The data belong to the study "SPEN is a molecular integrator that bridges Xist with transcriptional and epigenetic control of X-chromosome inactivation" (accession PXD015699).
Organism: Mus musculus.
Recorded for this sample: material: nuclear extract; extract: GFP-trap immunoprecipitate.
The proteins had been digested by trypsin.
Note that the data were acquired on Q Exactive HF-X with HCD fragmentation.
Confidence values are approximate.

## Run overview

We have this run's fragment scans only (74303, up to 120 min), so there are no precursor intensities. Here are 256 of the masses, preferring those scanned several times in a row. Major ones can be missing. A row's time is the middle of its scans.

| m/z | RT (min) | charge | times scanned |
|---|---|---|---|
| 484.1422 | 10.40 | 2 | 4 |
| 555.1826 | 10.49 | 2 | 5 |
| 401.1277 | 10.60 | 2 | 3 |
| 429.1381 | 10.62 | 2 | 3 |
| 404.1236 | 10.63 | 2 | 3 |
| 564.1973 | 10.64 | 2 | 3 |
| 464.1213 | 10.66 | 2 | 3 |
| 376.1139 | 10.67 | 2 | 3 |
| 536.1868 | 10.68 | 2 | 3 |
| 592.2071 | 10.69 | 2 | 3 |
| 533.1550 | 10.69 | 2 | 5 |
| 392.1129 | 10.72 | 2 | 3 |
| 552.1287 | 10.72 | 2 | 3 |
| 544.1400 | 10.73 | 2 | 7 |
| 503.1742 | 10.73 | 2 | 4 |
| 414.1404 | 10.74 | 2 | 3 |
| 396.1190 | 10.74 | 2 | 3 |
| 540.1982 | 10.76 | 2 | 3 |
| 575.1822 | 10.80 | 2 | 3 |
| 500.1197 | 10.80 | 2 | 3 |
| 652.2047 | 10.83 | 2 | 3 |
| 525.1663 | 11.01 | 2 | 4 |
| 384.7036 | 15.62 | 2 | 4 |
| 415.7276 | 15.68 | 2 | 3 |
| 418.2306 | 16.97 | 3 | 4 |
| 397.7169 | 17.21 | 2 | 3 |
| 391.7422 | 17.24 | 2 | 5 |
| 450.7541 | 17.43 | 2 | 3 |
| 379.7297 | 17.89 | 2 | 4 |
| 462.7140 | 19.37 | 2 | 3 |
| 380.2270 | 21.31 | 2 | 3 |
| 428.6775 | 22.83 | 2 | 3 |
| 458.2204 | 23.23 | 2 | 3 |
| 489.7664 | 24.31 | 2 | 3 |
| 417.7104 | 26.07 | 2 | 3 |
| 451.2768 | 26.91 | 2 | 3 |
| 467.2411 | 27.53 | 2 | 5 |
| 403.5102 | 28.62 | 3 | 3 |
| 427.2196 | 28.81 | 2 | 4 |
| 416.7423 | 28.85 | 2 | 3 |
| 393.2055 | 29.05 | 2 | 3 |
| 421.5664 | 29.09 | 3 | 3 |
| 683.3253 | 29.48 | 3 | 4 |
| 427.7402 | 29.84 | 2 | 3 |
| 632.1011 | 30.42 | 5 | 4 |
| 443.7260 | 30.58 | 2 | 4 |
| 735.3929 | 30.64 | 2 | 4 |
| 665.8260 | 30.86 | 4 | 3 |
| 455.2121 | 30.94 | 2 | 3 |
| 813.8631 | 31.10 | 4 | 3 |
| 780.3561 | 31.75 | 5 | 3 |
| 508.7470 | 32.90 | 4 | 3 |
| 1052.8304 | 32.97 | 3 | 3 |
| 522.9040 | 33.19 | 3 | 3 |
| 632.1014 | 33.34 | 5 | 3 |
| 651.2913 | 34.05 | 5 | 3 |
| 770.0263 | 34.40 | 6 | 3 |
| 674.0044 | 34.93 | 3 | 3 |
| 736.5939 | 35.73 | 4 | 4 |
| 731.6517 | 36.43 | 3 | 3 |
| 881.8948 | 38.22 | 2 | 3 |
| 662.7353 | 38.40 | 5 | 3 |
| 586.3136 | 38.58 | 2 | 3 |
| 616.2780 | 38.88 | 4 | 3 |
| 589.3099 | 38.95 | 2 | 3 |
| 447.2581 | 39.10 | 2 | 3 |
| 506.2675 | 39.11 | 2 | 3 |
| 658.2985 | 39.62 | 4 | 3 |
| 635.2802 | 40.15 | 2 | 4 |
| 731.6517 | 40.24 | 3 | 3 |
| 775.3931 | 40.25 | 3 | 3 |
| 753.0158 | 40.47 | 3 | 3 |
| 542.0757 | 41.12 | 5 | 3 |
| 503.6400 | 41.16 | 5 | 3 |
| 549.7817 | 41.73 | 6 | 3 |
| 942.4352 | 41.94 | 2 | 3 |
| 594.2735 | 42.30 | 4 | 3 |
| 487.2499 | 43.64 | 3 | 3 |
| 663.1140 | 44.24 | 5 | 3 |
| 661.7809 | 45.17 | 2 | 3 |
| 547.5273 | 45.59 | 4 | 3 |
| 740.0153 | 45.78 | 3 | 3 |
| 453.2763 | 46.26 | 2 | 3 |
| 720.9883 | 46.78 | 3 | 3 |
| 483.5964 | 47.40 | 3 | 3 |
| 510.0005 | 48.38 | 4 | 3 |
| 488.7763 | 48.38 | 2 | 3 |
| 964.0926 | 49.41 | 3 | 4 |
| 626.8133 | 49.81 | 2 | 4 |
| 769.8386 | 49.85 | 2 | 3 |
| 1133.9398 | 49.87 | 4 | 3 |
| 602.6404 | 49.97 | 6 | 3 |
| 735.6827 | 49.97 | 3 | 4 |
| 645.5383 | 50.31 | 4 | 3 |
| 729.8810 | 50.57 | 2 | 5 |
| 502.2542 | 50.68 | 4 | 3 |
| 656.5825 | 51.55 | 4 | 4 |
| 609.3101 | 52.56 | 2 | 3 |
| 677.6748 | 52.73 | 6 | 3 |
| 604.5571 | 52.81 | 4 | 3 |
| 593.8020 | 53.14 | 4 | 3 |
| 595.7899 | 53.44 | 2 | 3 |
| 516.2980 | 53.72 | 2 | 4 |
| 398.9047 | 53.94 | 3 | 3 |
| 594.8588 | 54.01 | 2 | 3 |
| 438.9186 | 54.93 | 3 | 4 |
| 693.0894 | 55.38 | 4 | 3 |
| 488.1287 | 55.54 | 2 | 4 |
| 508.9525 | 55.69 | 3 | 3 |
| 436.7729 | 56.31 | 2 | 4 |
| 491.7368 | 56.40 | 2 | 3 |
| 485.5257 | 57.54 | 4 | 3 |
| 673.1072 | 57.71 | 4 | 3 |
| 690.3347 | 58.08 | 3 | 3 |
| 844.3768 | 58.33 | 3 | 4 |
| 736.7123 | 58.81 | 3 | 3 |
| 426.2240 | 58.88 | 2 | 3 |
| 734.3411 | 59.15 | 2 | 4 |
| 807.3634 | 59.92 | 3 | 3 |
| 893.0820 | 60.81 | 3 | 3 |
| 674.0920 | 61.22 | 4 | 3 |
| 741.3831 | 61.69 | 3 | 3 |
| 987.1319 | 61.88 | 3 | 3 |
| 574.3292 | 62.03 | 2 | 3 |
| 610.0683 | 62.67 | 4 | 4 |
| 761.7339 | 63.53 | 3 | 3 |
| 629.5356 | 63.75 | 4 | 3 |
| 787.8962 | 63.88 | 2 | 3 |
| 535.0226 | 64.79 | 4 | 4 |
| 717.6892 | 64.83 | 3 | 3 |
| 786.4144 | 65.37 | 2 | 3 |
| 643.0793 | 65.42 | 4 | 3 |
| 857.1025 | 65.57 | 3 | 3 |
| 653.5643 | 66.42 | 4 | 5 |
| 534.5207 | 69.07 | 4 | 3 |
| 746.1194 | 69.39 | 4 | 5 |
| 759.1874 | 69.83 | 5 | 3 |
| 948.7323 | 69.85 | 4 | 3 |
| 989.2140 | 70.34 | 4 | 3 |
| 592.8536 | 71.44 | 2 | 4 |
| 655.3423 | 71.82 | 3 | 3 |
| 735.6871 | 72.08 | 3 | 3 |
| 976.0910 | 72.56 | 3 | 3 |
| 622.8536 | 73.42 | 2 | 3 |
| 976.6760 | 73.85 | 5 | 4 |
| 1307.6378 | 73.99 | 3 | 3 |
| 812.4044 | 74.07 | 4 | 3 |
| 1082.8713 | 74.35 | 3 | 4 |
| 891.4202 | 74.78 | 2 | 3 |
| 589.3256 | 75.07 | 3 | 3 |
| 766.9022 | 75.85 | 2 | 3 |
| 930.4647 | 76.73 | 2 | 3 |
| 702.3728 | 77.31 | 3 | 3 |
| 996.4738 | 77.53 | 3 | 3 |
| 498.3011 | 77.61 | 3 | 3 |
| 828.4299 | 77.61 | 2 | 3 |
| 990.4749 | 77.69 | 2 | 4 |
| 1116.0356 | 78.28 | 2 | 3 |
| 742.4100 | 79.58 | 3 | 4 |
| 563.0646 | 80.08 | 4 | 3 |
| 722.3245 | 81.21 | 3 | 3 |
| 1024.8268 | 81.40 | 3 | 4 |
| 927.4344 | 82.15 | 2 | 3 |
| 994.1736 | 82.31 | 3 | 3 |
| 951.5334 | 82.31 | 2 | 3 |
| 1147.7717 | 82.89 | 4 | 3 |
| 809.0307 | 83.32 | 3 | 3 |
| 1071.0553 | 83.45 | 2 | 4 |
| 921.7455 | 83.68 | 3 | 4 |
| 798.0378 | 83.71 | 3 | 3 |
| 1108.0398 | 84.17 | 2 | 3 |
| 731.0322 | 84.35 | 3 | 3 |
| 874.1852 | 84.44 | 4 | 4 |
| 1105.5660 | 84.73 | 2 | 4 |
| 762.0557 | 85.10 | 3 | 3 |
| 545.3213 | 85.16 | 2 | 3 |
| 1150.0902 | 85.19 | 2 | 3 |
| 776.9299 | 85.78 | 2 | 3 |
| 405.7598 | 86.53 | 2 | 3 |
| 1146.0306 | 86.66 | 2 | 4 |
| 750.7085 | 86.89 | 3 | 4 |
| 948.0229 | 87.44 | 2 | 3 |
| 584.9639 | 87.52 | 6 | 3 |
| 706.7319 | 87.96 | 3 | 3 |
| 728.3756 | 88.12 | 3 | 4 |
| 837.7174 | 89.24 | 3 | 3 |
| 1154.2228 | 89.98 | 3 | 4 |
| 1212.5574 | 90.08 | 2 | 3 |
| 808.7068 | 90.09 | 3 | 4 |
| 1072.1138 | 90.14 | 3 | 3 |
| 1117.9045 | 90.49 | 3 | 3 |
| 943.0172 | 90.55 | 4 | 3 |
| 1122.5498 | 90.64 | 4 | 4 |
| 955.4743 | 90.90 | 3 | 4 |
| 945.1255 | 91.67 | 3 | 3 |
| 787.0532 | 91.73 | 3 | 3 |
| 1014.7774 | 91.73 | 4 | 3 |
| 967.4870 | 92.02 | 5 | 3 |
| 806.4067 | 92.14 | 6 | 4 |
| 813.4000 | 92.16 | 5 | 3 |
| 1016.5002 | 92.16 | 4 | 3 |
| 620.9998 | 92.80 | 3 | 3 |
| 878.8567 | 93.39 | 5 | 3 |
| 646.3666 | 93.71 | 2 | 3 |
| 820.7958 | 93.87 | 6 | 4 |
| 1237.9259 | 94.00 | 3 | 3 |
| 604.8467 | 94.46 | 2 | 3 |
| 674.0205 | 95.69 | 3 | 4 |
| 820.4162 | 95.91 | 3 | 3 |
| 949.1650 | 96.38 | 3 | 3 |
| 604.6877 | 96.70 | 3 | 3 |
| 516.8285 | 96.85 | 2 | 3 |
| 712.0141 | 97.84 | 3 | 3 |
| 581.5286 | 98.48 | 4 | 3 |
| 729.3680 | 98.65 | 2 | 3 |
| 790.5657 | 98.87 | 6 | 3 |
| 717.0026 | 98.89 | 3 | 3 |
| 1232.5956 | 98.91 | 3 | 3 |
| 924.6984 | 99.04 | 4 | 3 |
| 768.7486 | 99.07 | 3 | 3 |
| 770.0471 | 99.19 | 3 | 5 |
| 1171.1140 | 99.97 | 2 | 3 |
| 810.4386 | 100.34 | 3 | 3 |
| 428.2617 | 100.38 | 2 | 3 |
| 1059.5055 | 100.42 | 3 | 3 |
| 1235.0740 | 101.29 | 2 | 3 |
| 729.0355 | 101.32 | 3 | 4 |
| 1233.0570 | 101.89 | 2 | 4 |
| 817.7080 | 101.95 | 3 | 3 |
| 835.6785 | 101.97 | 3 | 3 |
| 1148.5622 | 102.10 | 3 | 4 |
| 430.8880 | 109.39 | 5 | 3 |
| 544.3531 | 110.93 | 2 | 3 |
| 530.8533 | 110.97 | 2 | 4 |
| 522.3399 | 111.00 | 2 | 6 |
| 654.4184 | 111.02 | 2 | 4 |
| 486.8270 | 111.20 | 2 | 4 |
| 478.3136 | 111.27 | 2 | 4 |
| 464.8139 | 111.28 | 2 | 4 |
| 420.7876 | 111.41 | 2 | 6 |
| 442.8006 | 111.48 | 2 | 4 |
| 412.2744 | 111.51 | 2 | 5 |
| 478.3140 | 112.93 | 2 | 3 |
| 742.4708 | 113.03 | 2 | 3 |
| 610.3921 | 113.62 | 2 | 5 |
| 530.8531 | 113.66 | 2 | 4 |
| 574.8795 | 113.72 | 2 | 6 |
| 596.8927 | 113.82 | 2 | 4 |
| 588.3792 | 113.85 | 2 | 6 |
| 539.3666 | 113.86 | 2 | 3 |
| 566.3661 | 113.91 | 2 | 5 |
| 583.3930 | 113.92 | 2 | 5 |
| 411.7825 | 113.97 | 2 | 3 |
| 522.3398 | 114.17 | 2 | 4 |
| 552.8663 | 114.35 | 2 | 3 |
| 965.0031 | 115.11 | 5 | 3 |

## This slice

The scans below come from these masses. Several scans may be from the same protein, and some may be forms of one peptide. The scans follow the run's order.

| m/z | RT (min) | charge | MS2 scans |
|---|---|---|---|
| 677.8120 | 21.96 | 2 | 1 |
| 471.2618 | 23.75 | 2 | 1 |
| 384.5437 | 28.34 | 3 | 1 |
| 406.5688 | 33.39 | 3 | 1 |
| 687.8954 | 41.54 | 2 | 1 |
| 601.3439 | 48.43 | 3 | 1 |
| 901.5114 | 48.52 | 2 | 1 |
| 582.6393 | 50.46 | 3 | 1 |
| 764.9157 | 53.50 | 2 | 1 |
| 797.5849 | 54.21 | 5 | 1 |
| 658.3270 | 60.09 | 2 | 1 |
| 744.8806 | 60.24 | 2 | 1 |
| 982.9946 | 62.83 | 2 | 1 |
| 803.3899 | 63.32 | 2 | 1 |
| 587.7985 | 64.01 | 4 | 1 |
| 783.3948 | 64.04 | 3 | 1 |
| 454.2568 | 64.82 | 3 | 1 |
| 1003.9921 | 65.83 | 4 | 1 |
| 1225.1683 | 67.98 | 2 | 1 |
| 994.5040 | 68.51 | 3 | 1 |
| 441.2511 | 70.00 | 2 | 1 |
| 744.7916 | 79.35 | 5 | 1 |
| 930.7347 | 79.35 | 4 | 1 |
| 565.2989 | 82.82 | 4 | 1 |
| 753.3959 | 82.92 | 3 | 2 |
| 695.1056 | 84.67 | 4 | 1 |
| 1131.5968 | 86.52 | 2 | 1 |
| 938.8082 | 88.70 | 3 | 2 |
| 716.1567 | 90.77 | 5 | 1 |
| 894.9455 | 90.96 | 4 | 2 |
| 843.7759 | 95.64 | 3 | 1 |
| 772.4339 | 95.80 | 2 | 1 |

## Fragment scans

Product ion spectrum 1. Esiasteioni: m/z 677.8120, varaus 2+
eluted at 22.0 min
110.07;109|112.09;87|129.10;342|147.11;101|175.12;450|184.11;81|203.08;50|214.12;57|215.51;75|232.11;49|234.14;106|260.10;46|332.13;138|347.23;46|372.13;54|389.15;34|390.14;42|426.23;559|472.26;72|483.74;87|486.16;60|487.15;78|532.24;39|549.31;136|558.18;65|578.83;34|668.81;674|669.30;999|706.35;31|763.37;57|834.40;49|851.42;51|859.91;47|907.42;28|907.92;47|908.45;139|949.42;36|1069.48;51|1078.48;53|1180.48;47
Best hit: not identified

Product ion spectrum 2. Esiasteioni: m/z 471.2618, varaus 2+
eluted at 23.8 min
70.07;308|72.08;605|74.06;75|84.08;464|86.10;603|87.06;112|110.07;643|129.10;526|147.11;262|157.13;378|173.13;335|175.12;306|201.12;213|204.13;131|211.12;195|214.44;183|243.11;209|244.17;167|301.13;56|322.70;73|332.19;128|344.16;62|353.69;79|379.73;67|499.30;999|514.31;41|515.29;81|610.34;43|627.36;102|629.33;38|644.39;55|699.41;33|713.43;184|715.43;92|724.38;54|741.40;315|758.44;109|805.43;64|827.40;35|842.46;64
Best hit: VTNQPLGGR (99%)
Ion assignments:
| m/z | ion |
|---|---|
| 70.07 | imm P |
| 72.08 | imm V |
| 74.06 | imm T |
| 86.10 | imm L/I |
| 87.06 | imm N |
| 173.13 | a2 |
| 175.12 | y1 |
| 201.12 | b2 |
| 243.11 | internal NQ |
| 344.16 | internal TNQ |
| 499.30 | y5 |
| 610.34 | y6-NH3 |
| 627.36 | y6 |
| 724.38 | y7-NH3 |
| 741.40 | y7 |

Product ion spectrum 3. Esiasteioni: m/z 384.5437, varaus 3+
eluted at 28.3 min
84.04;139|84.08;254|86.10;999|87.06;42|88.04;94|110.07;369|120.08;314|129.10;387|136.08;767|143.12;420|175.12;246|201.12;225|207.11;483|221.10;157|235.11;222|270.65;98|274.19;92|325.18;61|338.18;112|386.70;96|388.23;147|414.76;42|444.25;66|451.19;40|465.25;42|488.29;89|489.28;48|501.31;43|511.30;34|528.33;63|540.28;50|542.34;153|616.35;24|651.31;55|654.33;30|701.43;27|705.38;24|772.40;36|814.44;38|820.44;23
Best hit: TVHPTDLNVR (99%)
Ion assignments:
| m/z | ion |
|---|---|
| 86.10 | imm L/I |
| 87.06 | imm N |
| 88.04 | imm D |
| 110.07 | imm H |
| 175.12 | y1 |
| 201.12 | b2 |
| 274.19 | y2 |
| 338.18 | b3 |
| 388.23 | y3 |
| 451.19 | internal HPTD |
| 501.31 | y4 |
| 616.35 | y5 |
| 651.31 | b6 |
| 814.44 | y7 |

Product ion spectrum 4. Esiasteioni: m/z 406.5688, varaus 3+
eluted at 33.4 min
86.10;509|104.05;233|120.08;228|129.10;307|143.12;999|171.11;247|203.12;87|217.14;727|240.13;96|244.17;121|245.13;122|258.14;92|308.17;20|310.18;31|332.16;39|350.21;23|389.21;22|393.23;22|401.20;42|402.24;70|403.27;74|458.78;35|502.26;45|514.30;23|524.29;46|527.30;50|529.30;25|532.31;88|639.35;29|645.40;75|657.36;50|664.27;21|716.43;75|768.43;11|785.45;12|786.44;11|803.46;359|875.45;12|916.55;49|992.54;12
Best hit: AVMISAIEKQK (99%)
Ion assignments:
| m/z | ion |
|---|---|
| 86.10 | imm L/I |
| 104.05 | imm M |
| 129.10 | y1-H2O |
| 143.12 | a2 |
| 171.11 | b2 |
| 217.14 | internal MI-CO |
| 245.13 | internal MI |
| 258.14 | y2-NH3 |
| 332.16 | internal MIS |
| 350.21 | y6-NH3^2 |
| 393.23 | y7-H2O^2 |
| 401.20 | internal SAIE |
| 402.24 | y7^2 |
| 403.27 | y3 |
| 458.78 | y8^2 |
| 514.30 | y4-H2O |
| 524.29 | y9^2 |
| 527.30 | b10-H2O^2 |
| 532.31 | y4 |
| 645.40 | y5 |
| 716.43 | y6 |
| 785.45 | y7-H2O |
| 786.44 | y7-NH3 |
| 803.46 | y7 |
| 916.55 | y8 |

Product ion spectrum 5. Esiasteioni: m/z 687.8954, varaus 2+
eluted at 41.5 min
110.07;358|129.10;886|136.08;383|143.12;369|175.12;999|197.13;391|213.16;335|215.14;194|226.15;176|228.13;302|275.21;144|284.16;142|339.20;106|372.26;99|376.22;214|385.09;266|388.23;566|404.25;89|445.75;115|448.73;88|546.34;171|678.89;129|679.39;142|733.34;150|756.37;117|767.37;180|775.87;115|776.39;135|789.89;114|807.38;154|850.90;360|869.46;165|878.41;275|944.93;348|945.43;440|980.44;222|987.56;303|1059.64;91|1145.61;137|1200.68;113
Best hit: LVYILNRDAAAR (90%)
Ion assignments:
| m/z | ion |
|---|---|
| 136.08 | imm Y |
| 175.12 | y1 |
| 213.16 | b2 |
| 376.22 | b3 |
| 388.23 | y4 |
| 678.89 | precursor-H2O^2 |
| 756.37 | y7-NH3 |
| 869.46 | y8-NH3 |
| 987.56 | b8 |
| 1145.61 | y10-NH3 |
| 1200.68 | b11 |

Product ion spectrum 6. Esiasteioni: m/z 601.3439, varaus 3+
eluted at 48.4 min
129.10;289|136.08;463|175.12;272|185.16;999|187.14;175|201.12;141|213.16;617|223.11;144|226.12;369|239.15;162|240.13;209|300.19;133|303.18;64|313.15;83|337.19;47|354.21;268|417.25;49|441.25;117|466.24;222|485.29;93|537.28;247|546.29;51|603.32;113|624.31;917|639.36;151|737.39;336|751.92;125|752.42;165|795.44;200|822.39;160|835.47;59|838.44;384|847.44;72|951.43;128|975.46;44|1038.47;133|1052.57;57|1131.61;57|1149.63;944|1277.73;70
Best hit: VLSPQKPTITLSAYQR (99%)
Ion assignments:
| m/z | ion |
|---|---|
| 136.08 | imm Y |
| 175.12 | y1 |
| 185.16 | a2 |
| 201.12 | internal LS |
| 213.16 | b2 |
| 226.12 | internal PQ |
| 300.19 | b3 |
| 303.18 | y2 |
| 313.15 | internal SPQ |
| 354.21 | internal PQK |
| 417.25 | b8-H2O^2 |
| 441.25 | internal SPQK |
| 466.24 | y3 |
| 537.28 | y4 |
| 624.31 | y5 |
| 639.36 | y11^2 |
| 737.39 | y6 |
| 751.92 | y13^2 |
| 752.42 | y13^2 isotope |
| 795.44 | y14^2 |
| 838.44 | y7 |
| 1052.57 | y9 |
| 1131.61 | y10-H2O |
| 1149.63 | y10 |
| 1277.73 | y11 |

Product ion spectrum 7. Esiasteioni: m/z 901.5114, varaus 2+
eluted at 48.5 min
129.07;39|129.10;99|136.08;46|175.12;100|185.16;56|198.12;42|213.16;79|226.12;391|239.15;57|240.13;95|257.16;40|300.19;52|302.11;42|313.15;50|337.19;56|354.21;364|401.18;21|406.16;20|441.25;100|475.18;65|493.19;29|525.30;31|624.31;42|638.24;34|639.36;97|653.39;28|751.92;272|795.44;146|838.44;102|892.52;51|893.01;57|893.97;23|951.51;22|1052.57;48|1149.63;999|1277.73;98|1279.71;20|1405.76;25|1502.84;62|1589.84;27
Same neutral mass as scan 6, at another charge and at about the same time. Shared peaks include that scan's y5, y7, y9, y10, y11, y11^2, y13^2 and y14^2.
Best hit: VLSPQKPTITLSAYQR (99%)
Ion assignments:
| m/z | ion |
|---|---|
| 136.08 | imm Y |
| 175.12 | y1 |
| 185.16 | a2 |
| 198.12 | internal PQ-CO |
| 213.16 | b2 |
| 226.12 | internal PQ |
| 257.16 | internal QK |
| 300.19 | b3 |
| 313.15 | internal SPQ |
| 354.21 | internal PQK |
| 441.25 | internal SPQK |
| 525.30 | b5 |
| 624.31 | y5 |
| 639.36 | y11^2 |
| 653.39 | b6 |
| 751.92 | y13^2 |
| 795.44 | y14^2 |
| 838.44 | y7 |
| 892.52 | precursor-H2O^2 |
| 893.01 | precursor-NH3^2 |
| 951.51 | y8 |
| 1052.57 | y9 |
| 1149.63 | y10 |
| 1277.73 | y11 |
| 1405.76 | y12 |
| 1502.84 | y13 |
| 1589.84 | y14 |

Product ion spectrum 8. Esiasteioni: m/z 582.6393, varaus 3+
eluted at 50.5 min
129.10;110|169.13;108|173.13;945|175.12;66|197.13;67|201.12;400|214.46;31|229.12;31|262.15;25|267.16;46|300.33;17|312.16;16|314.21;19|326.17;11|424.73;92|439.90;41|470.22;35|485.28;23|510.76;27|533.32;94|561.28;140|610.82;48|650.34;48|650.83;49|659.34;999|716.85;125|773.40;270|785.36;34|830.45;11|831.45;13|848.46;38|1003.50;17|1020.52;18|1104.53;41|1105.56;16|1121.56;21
Best hit: TVLDPVTGDLSDTRTR (99%)
Ion assignments:
| m/z | ion |
|---|---|
| 169.13 | internal PV-CO |
| 173.13 | a2 |
| 175.12 | y1 |
| 197.13 | internal PV |
| 201.12 | b2 |
| 229.12 | internal LD |
| 267.16 | y4^2 |
| 312.16 | internal DPV |
| 314.21 | b3 |
| 326.17 | internal LDP |
| 424.73 | y7^2 |
| 510.76 | y9^2 |
| 533.32 | y4 |
| 561.28 | y10^2 |
| 610.82 | y11^2 |
| 650.34 | y12-H2O^2 |
| 650.83 | y12-NH3^2 |
| 659.34 | y12^2 |
| 716.85 | y13^2 |
| 773.40 | y14^2 |
| 830.45 | y7-H2O |
| 848.46 | y7 |
| 1020.52 | y9 |
| 1104.53 | y10-NH3 |
| 1121.56 | y10 |

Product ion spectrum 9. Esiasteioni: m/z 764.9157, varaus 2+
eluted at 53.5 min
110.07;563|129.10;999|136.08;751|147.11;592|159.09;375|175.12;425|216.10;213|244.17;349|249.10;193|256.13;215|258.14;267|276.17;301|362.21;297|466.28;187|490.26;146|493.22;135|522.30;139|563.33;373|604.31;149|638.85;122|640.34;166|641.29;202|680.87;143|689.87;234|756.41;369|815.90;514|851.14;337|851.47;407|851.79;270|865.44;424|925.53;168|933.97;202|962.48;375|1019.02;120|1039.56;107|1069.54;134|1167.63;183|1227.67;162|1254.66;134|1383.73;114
Best hit: ALWDRGLLNGASQK (90%)
Ion assignments:
| m/z | ion |
|---|---|
| 129.10 | y1-H2O |
| 147.11 | y1 |
| 159.09 | imm W |
| 216.10 | internal GAS |
| 258.14 | y2-NH3 |
| 362.21 | y3 |
| 490.26 | y5 |
| 522.30 | y10^2 |
| 604.31 | y6 |
| 756.41 | precursor-NH3^2 |
| 925.53 | b8 |
| 1039.56 | b9 |
| 1167.63 | b11 |
| 1254.66 | b12 |

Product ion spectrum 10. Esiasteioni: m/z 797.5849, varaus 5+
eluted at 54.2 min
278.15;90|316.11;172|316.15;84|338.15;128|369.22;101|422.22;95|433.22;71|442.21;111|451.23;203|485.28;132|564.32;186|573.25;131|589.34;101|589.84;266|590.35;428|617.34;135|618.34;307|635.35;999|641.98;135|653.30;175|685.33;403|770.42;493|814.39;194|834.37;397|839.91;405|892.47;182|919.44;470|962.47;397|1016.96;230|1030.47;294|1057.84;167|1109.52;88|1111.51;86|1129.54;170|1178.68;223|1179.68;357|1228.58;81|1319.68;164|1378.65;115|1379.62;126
Best hit: TPESSAQLSEVVPNHQEIDPFSNENQTIHHPVSTSK (90%)
Ion assignments:
| m/z | ion |
|---|---|
| 316.15 | internal SEV |
| 422.22 | y4 |
| 573.25 | b6 |
| 618.34 | y6 |
| 814.39 | b8 |
| 839.91 | y15^2 |
| 892.47 | y8 |
| 919.44 | y24^3 |
| 1030.47 | b10 |
| 1111.51 | b11-H2O |
| 1129.54 | b11 |
| 1378.65 | y24^2 |

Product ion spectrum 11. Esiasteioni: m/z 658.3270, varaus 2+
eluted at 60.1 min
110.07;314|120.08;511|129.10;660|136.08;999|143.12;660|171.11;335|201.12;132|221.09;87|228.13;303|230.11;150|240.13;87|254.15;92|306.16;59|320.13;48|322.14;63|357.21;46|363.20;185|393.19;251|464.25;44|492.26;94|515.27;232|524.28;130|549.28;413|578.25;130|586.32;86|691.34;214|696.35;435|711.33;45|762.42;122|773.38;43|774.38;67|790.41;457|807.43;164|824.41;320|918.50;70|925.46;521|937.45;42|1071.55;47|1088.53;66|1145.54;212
Best hit: GLGYTQFGVSMR (99%)
Ion assignments:
| m/z | ion |
|---|---|
| 120.08 | imm F |
| 136.08 | imm Y |
| 143.12 | a2 |
| 171.11 | b2 |
| 221.09 | internal GY |
| 228.13 | b3 |
| 230.11 | internal TQ |
| 306.16 | y2 |
| 322.14 | internal GYT |
| 393.19 | y3 |
| 492.26 | y4 |
| 549.28 | y5 |
| 696.35 | y6 |
| 824.41 | y7 |
| 925.46 | y8 |
| 1088.53 | y9 |
| 1145.54 | y10 |

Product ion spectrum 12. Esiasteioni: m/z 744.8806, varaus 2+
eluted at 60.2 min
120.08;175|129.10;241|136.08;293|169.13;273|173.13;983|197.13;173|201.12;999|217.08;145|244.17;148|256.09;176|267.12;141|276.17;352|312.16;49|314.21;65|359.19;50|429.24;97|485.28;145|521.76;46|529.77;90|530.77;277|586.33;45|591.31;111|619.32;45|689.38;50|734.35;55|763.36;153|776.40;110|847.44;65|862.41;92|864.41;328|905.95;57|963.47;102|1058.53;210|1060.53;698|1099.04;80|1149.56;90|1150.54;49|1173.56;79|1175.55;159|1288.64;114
Relative to scan 8, the neutral mass is about 257.15 Da lighter. Shared peaks include that scan's b2 and b3. Moved by the same mass, divided by the ion's charge: that scan's y4 to 276.17 (y2 here), y7 to 591.31 (y5 here), y9 to 763.36 (y7 here), y10 to 864.41 (y8 here), y12^2 to 530.77 (y10^2 here).
Best hit: TVLDPVTGDLSDTR (99%)
Ion assignments:
| m/z | ion |
|---|---|
| 169.13 | internal PV-CO |
| 173.13 | a2 |
| 197.13 | internal PV |
| 201.12 | b2 |
| 217.08 | internal DT |
| 276.17 | y2 |
| 312.16 | internal DPV |
| 314.21 | b3 |
| 429.24 | b4 |
| 521.76 | y10-H2O^2 |
| 530.77 | y10^2 |
| 591.31 | y5 |
| 763.36 | y7 |
| 864.41 | y8 |
| 963.47 | y9 |
| 1060.53 | y10 |
| 1175.55 | y11 |
| 1288.64 | y12 |

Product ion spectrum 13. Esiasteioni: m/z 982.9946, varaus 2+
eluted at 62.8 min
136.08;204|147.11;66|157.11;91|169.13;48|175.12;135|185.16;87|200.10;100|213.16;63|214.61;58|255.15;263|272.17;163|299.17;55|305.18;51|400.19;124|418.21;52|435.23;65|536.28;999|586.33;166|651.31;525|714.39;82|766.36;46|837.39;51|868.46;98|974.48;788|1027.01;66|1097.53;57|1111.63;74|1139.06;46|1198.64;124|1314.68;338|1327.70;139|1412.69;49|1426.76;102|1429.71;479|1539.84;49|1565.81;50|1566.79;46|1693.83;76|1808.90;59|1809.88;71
Best hit: RNENQLIIFADDTYPR (99%)
Ion assignments:
| m/z | ion |
|---|---|
| 136.08 | imm Y |
| 157.11 | y1-H2O |
| 175.12 | y1 |
| 255.15 | y2-NH3 |
| 272.17 | y2 |
| 400.19 | b3 |
| 418.21 | y3-NH3 |
| 435.23 | y3 |
| 536.28 | y4 |
| 651.31 | y5 |
| 868.46 | b7 |
| 974.48 | precursor-NH3^2 |
| 1097.53 | y9 |
| 1314.68 | b11 |
| 1412.69 | b12-NH3 |
| 1429.71 | b12 |
| 1565.81 | y13 |
| 1693.83 | b14 |

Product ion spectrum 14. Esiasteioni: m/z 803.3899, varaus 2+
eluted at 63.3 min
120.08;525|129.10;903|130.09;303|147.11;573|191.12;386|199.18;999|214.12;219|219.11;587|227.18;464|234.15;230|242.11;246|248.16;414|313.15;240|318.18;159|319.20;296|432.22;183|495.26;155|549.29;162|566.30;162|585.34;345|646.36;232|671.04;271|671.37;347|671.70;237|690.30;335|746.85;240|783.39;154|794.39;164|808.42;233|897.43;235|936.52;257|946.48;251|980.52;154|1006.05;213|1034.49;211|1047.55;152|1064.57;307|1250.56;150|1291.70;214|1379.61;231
Best hit: IIETDHNAYTEATK (99%)
Ion assignments:
| m/z | ion |
|---|---|
| 129.10 | y1-H2O |
| 130.09 | y1-NH3 |
| 147.11 | y1 |
| 199.18 | a2 |
| 227.18 | b2 |
| 248.16 | y2 |
| 319.20 | y3 |
| 549.29 | y5 |
| 690.30 | y12^2 |
| 746.85 | y13^2 |
| 783.39 | y7 |
| 794.39 | precursor-H2O^2 |
| 897.43 | y8 |
| 1034.49 | y9 |
| 1250.56 | y11 |
| 1379.61 | y12 |

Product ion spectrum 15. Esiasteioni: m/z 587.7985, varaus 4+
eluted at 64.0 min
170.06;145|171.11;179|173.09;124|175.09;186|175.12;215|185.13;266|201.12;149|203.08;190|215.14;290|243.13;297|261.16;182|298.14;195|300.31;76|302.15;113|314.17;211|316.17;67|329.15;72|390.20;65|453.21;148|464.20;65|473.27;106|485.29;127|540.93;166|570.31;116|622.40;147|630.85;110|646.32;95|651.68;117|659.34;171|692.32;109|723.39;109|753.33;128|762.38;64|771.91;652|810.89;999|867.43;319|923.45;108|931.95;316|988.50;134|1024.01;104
Best hit: GLMALELPQRWGKDSEFEGGK (90%)
Ion assignments:
| m/z | ion |
|---|---|
| 171.11 | b2 |
| 261.16 | y3 |
| 302.15 | b3 |
| 314.17 | internal ALE |
| 316.17 | internal LMA |
| 390.20 | y4 |
| 540.93 | y14^3 |
| 810.89 | y14^2 |
| 867.43 | y15^2 |
| 923.45 | y16-NH3^2 |
| 931.95 | y16^2 |
| 988.50 | y17^2 |
| 1024.01 | y18^2 |

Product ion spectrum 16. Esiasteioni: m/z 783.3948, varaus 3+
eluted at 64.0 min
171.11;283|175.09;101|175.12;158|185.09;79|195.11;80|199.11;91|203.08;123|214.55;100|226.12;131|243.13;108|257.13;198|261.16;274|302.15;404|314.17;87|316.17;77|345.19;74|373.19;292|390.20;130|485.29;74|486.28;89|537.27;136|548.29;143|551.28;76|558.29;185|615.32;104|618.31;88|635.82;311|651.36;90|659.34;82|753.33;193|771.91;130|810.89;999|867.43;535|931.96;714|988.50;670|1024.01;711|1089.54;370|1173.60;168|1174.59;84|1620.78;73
The same neutral mass as scan 15, in a different charge state and at about the same time. Recurring here: that scan's b3, y3, y4, y14^2, y15^2, y16^2, y17^2 and y18^2.
Best hit: GLMALELPQRWGKDSEFEGGK (99%)
Ion assignments:
| m/z | ion |
|---|---|
| 171.11 | b2 |
| 175.09 | internal MA-CO |
| 203.08 | internal MA |
| 226.12 | internal PQ |
| 243.13 | internal LE |
| 261.16 | y3 |
| 302.15 | b3 |
| 314.17 | internal ALE |
| 316.17 | internal LMA |
| 345.19 | a4 |
| 373.19 | b4 |
| 390.20 | y4 |
| 486.28 | b5 |
| 537.27 | y5 |
| 615.32 | b6 |
| 810.89 | y14^2 |
| 867.43 | y15^2 |
| 931.96 | y16^2 |
| 988.50 | y17^2 |
| 1024.01 | y18^2 |
| 1089.54 | y19^2 |
| 1174.59 | precursor^2 |
| 1620.78 | y14 |

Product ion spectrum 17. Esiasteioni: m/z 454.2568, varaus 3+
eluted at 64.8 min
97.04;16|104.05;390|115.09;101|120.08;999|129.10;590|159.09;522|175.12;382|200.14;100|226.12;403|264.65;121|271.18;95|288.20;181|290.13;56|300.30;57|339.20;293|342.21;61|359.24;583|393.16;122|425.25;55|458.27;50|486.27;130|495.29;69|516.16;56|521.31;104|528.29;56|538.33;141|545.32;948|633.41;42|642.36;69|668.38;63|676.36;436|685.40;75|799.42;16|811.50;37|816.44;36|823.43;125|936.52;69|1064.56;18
Best hit: AKPQLFMWALR (95%)
Ion assignments:
| m/z | ion |
|---|---|
| 104.05 | imm M |
| 120.08 | imm F |
| 159.09 | imm W |
| 175.12 | y1 |
| 200.14 | b2 |
| 226.12 | internal PQ |
| 264.65 | y4-NH3^2 |
| 271.18 | y2-NH3 |
| 288.20 | y2 |
| 339.20 | internal PQL |
| 342.21 | y3-NH3 |
| 359.24 | y3 |
| 425.25 | b4 |
| 486.27 | internal PQLF |
| 521.31 | b5-NH3 |
| 528.29 | y4-NH3 |
| 538.33 | b5 |
| 545.32 | y4 |
| 668.38 | b6-NH3 |
| 676.36 | y5 |
| 685.40 | b6 |
| 799.42 | b7-NH3 |
| 816.44 | b7 |
| 823.43 | y6 |
| 936.52 | y7 |
| 1064.56 | y8 |

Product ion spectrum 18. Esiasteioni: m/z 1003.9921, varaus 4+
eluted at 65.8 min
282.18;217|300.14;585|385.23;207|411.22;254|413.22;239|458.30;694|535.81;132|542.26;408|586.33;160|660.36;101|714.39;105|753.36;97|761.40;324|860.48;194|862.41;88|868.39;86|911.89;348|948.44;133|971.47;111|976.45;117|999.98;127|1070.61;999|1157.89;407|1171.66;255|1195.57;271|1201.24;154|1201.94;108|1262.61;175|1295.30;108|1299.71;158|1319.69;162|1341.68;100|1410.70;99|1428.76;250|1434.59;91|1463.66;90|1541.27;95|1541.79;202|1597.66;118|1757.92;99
Best hit: MPAIEPNPENTHSTTDLVNGHSEIEQTPLVTSDPTLK (90%)
Ion assignments:
| m/z | ion |
|---|---|
| 282.18 | internal PAI |
| 300.14 | b3 |
| 385.23 | a4 |
| 413.22 | b4 |
| 458.30 | y4 |
| 535.81 | y10^2 |
| 542.26 | b5 |
| 586.33 | y11^2 |
| 660.36 | y6 |
| 753.36 | b7 |
| 761.40 | y7 |
| 860.48 | y8 |
| 862.41 | b24^3 |
| 868.39 | b16^2 |
| 1070.61 | y10 |
| 1157.89 | y32^3 |
| 1171.66 | y11 |
| 1299.71 | y12 |
| 1341.68 | y25^2 |
| 1428.76 | y13 |
| 1463.66 | b27-NH3^2 |
| 1757.92 | y16 |

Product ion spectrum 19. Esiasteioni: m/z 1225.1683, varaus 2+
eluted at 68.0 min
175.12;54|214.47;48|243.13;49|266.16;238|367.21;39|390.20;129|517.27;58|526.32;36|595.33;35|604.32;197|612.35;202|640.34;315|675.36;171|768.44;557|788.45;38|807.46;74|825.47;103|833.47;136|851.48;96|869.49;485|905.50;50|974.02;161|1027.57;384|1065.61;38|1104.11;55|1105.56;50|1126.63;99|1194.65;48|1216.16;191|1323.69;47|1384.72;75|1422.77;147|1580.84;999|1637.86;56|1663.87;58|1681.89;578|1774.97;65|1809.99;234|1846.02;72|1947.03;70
Best hit: LEFLHKTPVEEVPAAIAPFQGR (99%)
Ion assignments:
| m/z | ion |
|---|---|
| 175.12 | y1 |
| 243.13 | b2 |
| 266.16 | internal HK |
| 367.21 | internal HKT |
| 390.20 | b3 |
| 526.32 | internal FLHK |
| 604.32 | y5 |
| 612.35 | a5 |
| 640.34 | b5 |
| 675.36 | y6 |
| 768.44 | b6 |
| 788.45 | y7 |
| 851.48 | b7-H2O |
| 869.49 | b7 |
| 905.50 | y17^2 |
| 974.02 | y18^2 |
| 1027.57 | y10 |
| 1065.61 | b9 |
| 1104.11 | y20^2 |
| 1126.63 | y11 |
| 1194.65 | b10 |
| 1216.16 | precursor-H2O^2 |
| 1323.69 | b11 |
| 1384.72 | y13 |
| 1422.77 | b12 |
| 1580.84 | y15 |
| 1663.87 | y16-H2O |
| 1681.89 | y16 |
| 1774.97 | b16 |
| 1809.99 | y17 |
| 1846.02 | b17 |
| 1947.03 | y18 |

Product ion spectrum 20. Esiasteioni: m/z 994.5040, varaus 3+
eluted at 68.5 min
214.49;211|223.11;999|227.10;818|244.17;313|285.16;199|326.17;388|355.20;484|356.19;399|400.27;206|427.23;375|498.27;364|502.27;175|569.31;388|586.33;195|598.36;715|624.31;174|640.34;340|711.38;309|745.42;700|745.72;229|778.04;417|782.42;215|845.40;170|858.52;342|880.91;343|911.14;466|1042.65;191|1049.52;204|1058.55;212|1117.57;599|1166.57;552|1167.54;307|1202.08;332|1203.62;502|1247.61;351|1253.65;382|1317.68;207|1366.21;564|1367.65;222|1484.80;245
Best hit: SYPEVYQERFPTPESEALLFPEKPK (90%)
Ion assignments:
| m/z | ion |
|---|---|
| 223.11 | a2 |
| 244.17 | y2 |
| 326.17 | internal PEV |
| 355.20 | internal PEK |
| 502.27 | internal FPEK |
| 598.36 | y5 |
| 745.42 | y6 |
| 911.14 | y23^3 |
| 1203.62 | y20^2 |
| 1317.68 | y22^2 |
| 1366.21 | y23^2 |
| 1484.80 | y13 |

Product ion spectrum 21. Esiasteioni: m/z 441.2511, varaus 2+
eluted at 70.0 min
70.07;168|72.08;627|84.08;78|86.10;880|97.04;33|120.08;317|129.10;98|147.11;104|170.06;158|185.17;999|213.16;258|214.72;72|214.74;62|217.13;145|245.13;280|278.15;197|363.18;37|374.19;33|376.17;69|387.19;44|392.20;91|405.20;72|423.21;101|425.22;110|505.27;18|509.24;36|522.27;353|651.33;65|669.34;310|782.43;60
Best hit: VIFPFMK (99%)
Ion assignments:
| m/z | ion |
|---|---|
| 70.07 | imm P |
| 72.08 | imm V |
| 84.08 | imm K-NH3 |
| 86.10 | imm L/I |
| 120.08 | imm F |
| 129.10 | y1-H2O |
| 147.11 | y1 |
| 185.17 | a2 |
| 213.16 | b2 |
| 217.13 | internal FP-CO |
| 245.13 | internal FP |
| 278.15 | y2 |
| 376.17 | internal PFM |
| 392.20 | internal FPF |
| 425.22 | y3 |
| 522.27 | y4 |
| 669.34 | y5 |
| 782.43 | y6 |

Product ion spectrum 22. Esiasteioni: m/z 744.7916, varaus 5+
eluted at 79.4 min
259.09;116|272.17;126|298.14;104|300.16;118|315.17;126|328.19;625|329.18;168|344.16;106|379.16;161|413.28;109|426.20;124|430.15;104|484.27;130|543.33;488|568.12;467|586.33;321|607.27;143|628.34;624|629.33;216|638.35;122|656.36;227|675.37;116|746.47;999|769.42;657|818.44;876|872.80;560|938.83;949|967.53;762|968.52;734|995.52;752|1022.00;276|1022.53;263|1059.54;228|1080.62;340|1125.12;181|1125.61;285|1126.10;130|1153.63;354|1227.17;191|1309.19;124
Best hit: VIDLSQYSPTYFGPEHAQVLSGHLLHSSLPGLTR (90%)
Ion assignments:
| m/z | ion |
|---|---|
| 272.17 | y5^2 |
| 328.19 | b3 |
| 329.18 | internal LSQ |
| 379.16 | internal SQY |
| 484.27 | y9^2 |
| 543.33 | y5 |
| 638.35 | b6-H2O |
| 656.36 | b6 |
| 769.42 | y22^3 |
| 818.44 | y23^3 |
| 872.80 | y24^3 |
| 938.83 | y26^3 |
| 967.53 | y9 |
| 1080.62 | y10 |
| 1125.12 | y21^2 |
| 1125.61 | y21^2 isotope |
| 1153.63 | y22^2 |
| 1227.17 | y23^2 |

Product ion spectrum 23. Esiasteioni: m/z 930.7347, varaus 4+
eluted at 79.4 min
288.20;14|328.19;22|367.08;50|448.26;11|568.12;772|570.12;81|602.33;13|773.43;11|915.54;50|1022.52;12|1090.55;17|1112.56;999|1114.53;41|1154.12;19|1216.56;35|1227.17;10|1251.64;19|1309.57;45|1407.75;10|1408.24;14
Best hit: VIDLSQYSPTYFGPEHAQVLSGHLLHSSLPGLTR (60%)
Ion assignments:
| m/z | ion |
|---|---|
| 328.19 | b3 |
| 1227.17 | y23^2 |
| 1407.75 | y26^2 |

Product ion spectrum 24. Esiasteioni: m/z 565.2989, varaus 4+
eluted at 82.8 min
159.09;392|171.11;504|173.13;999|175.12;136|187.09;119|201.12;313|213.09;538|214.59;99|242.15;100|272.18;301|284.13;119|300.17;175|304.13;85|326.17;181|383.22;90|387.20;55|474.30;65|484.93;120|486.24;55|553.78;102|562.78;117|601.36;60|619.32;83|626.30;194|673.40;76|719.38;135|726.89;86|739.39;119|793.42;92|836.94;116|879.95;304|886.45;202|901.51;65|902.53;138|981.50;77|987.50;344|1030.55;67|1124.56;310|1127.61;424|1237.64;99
Best hit: IWSLSSFSLLHTFINEHAR (99%)
Ion assignments:
| m/z | ion |
|---|---|
| 159.09 | imm W |
| 173.13 | internal SL-CO |
| 175.12 | y1 |
| 201.12 | internal SL |
| 272.18 | a2 |
| 300.17 | b2 |
| 383.22 | y3 |
| 387.20 | b3 |
| 553.78 | y9-H2O^2 |
| 562.78 | y9^2 |
| 619.32 | y10^2 |
| 626.30 | y5 |
| 719.38 | y12^2 |
| 739.39 | y6 |
| 879.95 | y15^2 |
| 886.45 | y7 |
| 987.50 | y8 |
| 1124.56 | y9 |
| 1237.64 | y10 |
Further peaks fit a co-eluting peptide: GLAPDLPEDLYHLIK [z=3] - b2 171.11, b3 242.15, y5 673.40, y7 901.51, y8 1030.55, y9 1127.61

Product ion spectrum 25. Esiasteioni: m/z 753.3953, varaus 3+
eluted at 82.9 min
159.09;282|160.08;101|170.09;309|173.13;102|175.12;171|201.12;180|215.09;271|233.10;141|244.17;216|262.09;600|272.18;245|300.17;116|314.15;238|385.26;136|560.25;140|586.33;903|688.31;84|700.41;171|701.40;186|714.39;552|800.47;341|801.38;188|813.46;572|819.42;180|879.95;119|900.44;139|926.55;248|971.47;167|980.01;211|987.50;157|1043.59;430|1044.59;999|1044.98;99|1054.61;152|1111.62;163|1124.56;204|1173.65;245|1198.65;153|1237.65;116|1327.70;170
The same neutral mass as scan 24, at another charge and at about the same time. Recurring here: scan 24's b2, y1, y8, y9, y10 and y15^2.
Best hit: IWSLSSFSLLHTFINEHAR (90%)
Ion assignments:
| m/z | ion |
|---|---|
| 159.09 | imm W |
| 175.12 | y1 |
| 272.18 | a2 |
| 300.17 | b2 |
| 879.95 | y15^2 |
| 980.01 | y17^2 |
| 987.50 | y8 |
| 1124.56 | y9 |
| 1237.65 | y10 |

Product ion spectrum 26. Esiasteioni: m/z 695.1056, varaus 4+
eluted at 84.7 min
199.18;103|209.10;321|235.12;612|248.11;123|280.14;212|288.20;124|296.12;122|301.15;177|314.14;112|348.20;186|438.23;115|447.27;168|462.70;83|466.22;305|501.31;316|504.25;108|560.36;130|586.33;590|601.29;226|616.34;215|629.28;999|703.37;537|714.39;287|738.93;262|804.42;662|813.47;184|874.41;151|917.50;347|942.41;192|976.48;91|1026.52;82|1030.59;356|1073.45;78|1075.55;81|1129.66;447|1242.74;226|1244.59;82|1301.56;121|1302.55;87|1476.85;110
Best hit: HAAWYPSEMLDPHIVLLTSDNVIR (99%)
Ion assignments:
| m/z | ion |
|---|---|
| 209.10 | b2 |
| 235.12 | internal PH |
| 280.14 | b3 |
| 288.20 | y2 |
| 296.12 | internal PSE-H2O |
| 314.14 | internal PSE |
| 348.20 | internal PHI |
| 438.23 | a4 |
| 447.27 | internal PHIV |
| 462.70 | b8-H2O^2 |
| 466.22 | b4 |
| 501.31 | y4 |
| 560.36 | internal PHIVL |
| 601.29 | a5 |
| 616.34 | y5 |
| 629.28 | b5 |
| 703.37 | y6 |
| 738.93 | y13^2 |
| 804.42 | y7 |
| 874.41 | b15^2 |
| 917.50 | y8 |
| 942.41 | b8 |
| 1030.59 | y9 |
| 1073.45 | b9 |
| 1129.66 | y10 |
| 1242.74 | y11 |
| 1301.56 | b11 |
| 1476.85 | y13 |

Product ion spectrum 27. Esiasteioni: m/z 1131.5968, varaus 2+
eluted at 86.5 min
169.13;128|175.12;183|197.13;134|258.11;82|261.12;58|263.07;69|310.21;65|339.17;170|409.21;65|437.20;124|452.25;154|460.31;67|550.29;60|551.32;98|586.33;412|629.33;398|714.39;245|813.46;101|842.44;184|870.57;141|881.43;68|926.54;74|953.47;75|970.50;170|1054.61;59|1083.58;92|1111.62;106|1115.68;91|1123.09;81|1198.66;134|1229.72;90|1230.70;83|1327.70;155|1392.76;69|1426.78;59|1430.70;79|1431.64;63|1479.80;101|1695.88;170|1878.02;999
Best hit: QEPVISESYNGSTPSILSLIK (90%)
Ion assignments:
| m/z | ion |
|---|---|
| 258.11 | b2 |
| 437.20 | b4-NH3 |
| 460.31 | y4 |
| 550.29 | b5-NH3 |
| 870.57 | y8 |
| 1115.68 | y11 |
| 1123.09 | precursor-NH3^2 |
| 1229.72 | y12 |
| 1392.76 | y13 |
| 1479.80 | y14 |
| 1695.88 | y16 |

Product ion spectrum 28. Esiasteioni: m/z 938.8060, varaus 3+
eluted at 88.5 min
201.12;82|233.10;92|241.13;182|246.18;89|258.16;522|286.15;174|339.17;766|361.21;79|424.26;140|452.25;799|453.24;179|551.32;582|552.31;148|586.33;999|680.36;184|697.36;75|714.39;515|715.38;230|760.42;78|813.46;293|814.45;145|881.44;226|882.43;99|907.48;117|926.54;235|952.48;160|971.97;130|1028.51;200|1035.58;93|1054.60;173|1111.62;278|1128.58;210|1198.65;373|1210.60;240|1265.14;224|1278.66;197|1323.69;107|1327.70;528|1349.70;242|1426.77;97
Best hit: WVTTASLLDYDTVAGADKFGNICVVR (90%)
Ion assignments:
| m/z | ion |
|---|---|
| 258.16 | a2 |
| 286.15 | b2 |
| 760.42 | y7 |
| 907.48 | y8 |
| 971.97 | y18^2 |
| 1028.51 | y19^2 |
| 1035.58 | y9 |
| 1128.58 | y21^2 |
| 1265.14 | y24^2 |
| 1278.66 | y12 |
| 1349.70 | y13 |

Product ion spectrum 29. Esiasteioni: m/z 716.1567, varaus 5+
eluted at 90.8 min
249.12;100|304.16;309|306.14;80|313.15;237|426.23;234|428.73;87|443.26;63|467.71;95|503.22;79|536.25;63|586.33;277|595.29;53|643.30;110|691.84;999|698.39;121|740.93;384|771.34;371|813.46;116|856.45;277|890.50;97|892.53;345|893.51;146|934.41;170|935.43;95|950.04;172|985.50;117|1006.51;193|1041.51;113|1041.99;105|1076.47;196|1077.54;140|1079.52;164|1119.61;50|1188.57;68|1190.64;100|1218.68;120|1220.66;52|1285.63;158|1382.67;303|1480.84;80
Best hit: AHVDSFNYAALEGLSHAVQAIPPFEFAFKDER (90%)
Ion assignments:
| m/z | ion |
|---|---|
| 304.16 | y2 |
| 306.14 | internal YAA |
| 467.71 | b8^2 |
| 503.22 | b9^2 |
| 595.29 | b11^2 |
| 643.30 | y10^2 |
| 691.84 | y11^2 |
| 771.34 | b7 |
| 934.41 | b8 |
| 1041.51 | y8 |
| 1076.47 | b10 |
| 1188.57 | y9 |
| 1285.63 | y10 |
| 1382.67 | y11 |

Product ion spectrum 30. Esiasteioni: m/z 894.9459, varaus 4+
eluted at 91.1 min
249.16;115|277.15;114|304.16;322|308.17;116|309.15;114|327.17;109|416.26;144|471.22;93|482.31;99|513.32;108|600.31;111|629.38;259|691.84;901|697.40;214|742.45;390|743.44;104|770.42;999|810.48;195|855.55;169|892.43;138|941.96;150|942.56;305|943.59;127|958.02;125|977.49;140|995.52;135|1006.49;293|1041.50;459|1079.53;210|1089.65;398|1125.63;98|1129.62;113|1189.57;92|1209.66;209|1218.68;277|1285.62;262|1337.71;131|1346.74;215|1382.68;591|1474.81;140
Same neutral mass as scan 29, in a different charge state and at about the same time. Recurring here: that scan's y2, y8, y10, y11 and y11^2.
Best hit: AHVDSFNYAALEGLSHAVQAIPPFEFAFKDER (90%)
Ion assignments:
| m/z | ion |
|---|---|
| 304.16 | y2 |
| 308.17 | b3 |
| 471.22 | internal PPFE |
| 691.84 | y11^2 |
| 892.43 | b17^2 |
| 941.96 | b18^2 |
| 1041.50 | y8 |
| 1189.57 | b11 |
| 1285.62 | y10 |
| 1382.68 | y11 |

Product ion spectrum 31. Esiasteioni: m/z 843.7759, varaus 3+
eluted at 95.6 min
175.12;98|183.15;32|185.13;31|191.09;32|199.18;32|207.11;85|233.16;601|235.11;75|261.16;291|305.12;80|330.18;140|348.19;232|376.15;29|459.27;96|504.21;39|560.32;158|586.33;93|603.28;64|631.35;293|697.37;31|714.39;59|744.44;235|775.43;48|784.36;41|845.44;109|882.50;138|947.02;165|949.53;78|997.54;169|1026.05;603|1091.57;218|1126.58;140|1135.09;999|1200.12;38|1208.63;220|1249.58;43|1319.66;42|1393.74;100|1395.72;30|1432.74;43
Best hit: IFSMGTELTRPFEYLLATGNLR (99%)
Ion assignments:
| m/z | ion |
|---|---|
| 175.12 | y1 |
| 185.13 | internal LA |
| 207.11 | internal FS-CO |
| 233.16 | a2 |
| 235.11 | internal FS |
| 261.16 | b2 |
| 330.18 | b3-H2O |
| 348.19 | b3 |
| 459.27 | y4 |
| 560.32 | y5 |
| 631.35 | y6 |
| 697.37 | y12^2 |
| 744.44 | y7 |
| 775.43 | y13^2 |
| 882.50 | y15^2 |
| 947.02 | y16^2 |
| 997.54 | y17^2 |
| 1026.05 | y18^2 |
| 1091.57 | y19^2 |
| 1126.58 | y20-NH3^2 |
| 1135.09 | y20^2 |
| 1200.12 | y21-NH3^2 |
| 1208.63 | y21^2 |
| 1393.74 | y12 |

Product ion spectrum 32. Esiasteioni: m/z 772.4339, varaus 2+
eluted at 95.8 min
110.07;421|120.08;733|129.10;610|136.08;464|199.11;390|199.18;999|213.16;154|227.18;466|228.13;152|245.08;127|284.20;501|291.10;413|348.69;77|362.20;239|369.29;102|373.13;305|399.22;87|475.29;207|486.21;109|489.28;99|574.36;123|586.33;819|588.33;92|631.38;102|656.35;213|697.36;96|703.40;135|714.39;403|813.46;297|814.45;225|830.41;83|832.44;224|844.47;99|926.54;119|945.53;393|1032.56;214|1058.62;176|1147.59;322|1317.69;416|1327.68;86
Best hit: ILGLDSLEEVLNTK (99%)
Ion assignments:
| m/z | ion |
|---|---|
| 129.10 | y1-H2O |
| 199.18 | a2 |
| 227.18 | b2 |
| 284.20 | b3 |
| 362.20 | y3 |
| 399.22 | internal LGLD |
| 475.29 | y4 |
| 574.36 | y5 |
| 703.40 | y6 |
| 832.44 | y7 |
| 945.53 | y8 |
| 1032.56 | y9 |
| 1147.59 | y10 |
| 1317.69 | y12 |

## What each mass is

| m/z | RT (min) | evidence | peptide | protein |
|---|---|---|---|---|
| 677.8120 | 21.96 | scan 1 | unknown | - |
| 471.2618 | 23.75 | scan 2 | VTNQPLGGR | Polr1b |
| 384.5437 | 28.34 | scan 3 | TVHPTDLNVR | Znf654 |
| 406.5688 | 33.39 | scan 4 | AVMISAIEKQK | Sf3b3 |
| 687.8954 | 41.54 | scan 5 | LVYILNRDAAAR | Sf3b3 |
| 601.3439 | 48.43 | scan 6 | VLSPQKPTITLSAYQR | Nup88 |
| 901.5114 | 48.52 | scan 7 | VLSPQKPTITLSAYQR | Nup88 |
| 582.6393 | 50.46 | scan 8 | TVLDPVTGDLSDTRTR | Sf3b3 |
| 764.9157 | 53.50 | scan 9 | ALWDRGLLNGASQK | Sf3b3 |
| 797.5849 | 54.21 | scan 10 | TPESSAQLSEVVPNHQEIDPFSNENQTIHHPVSTSK | Znf654 |
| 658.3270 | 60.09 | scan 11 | GLGYTQFGVSMR | Polr1b |
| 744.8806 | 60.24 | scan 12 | TVLDPVTGDLSDTR | Sf3b3 |
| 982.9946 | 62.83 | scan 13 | RNENQLIIFADDTYPR | Sf3b3 |
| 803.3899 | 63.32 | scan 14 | IIETDHNAYTEATK | Sf3b3 |
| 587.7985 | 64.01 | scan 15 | GLMALELPQRWGKDSEFEGGK | Nup88 |
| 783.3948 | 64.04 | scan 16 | GLMALELPQRWGKDSEFEGGK | Nup88 |
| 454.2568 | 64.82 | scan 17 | AKPQLFMWALR | Depdc1b |
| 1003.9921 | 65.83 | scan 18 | MPAIEPNPENTHSTTDLVNGHSEIEQTPLVTSDPTLK | Znf654 |
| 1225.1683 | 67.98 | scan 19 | LEFLHKTPVEEVPAAIAPFQGR | Sf3b3 |
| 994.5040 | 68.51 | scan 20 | SYPEVYQERFPTPESEALLFPEKPK | Depdc1b |
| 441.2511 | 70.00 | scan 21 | VIFPFMK | Znf654 |
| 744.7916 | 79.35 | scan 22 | VIDLSQYSPTYFGPEHAQVLSGHLLHSSLPGLTR | Dmxl1 |
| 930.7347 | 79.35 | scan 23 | VIDLSQYSPTYFGPEHAQVLSGHLLHSSLPGLTR (uncertain) | Dmxl1, if the peptide is right |
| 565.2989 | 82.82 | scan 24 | IWSLSSFSLLHTFINEHAR | Dmxl1 |
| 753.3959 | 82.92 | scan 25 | IWSLSSFSLLHTFINEHAR | Dmxl1 |
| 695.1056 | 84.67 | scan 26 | HAAWYPSEMLDPHIVLLTSDNVIR | Nup88 |
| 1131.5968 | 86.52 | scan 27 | QEPVISESYNGSTPSILSLIK | Dmxl1 |
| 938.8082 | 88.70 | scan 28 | WVTTASLLDYDTVAGADKFGNICVVR | Sf3b3 |
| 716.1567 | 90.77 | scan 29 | AHVDSFNYAALEGLSHAVQAIPPFEFAFKDER | Polr1b |
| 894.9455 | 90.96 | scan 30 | AHVDSFNYAALEGLSHAVQAIPPFEFAFKDER | Polr1b |
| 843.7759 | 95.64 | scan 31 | IFSMGTELTRPFEYLLATGNLR | Polr1b |
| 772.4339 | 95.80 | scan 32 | ILGLDSLEEVLNTK | Depdc1b |

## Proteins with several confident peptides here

- Scans 2, 11, 29, 30 and 31: 4 peptides of DNA-directed RNA polymerase I subunit RPA2 (Polr1b, P70700). These scans cover residues 41-72, 202-213, 419-440 and 1021-1029 of its 1135 residues.
- Scans 3, 10, 18 and 21: 4 peptides of Zinc finger protein 654 (Znf654, Q9DAU9). These scans cover residues 334-340, 761-770, 865-900 and 944-980 of its 1112 residues.
- Scans 4, 5, 8, 9, 12, 13, 14, 19 and 28: 9 peptides of Splicing factor 3B subunit 3 (Sf3b3, Q921M3). These scans cover residues 129-151, 677-692, 799-812, 937-958, 1016-1057 and 1075-1088 of its 1217 residues.
- Scans 6, 7, 15, 16 and 26: 3 peptides of Nuclear pore complex protein Nup88 (Nup88, Q8CEC0). These scans cover residues 132-152, 177-200 and 708-723 of its 753 residues.
- Scans 17, 20 and 32: 3 peptides of DEP domain-containing protein 1B (Depdc1b, Q8BH88). These scans cover residues 197-210 and 480-515 of its 529 residues.
- Scans 22, 24, 25 and 27: 3 peptides of DmX-like protein 1 (Dmxl1, Q6PNC0). These scans cover residues 1244-1264, 1468-1501 and 2940-2958 of its 3013 residues. Scan 23 may belong here too.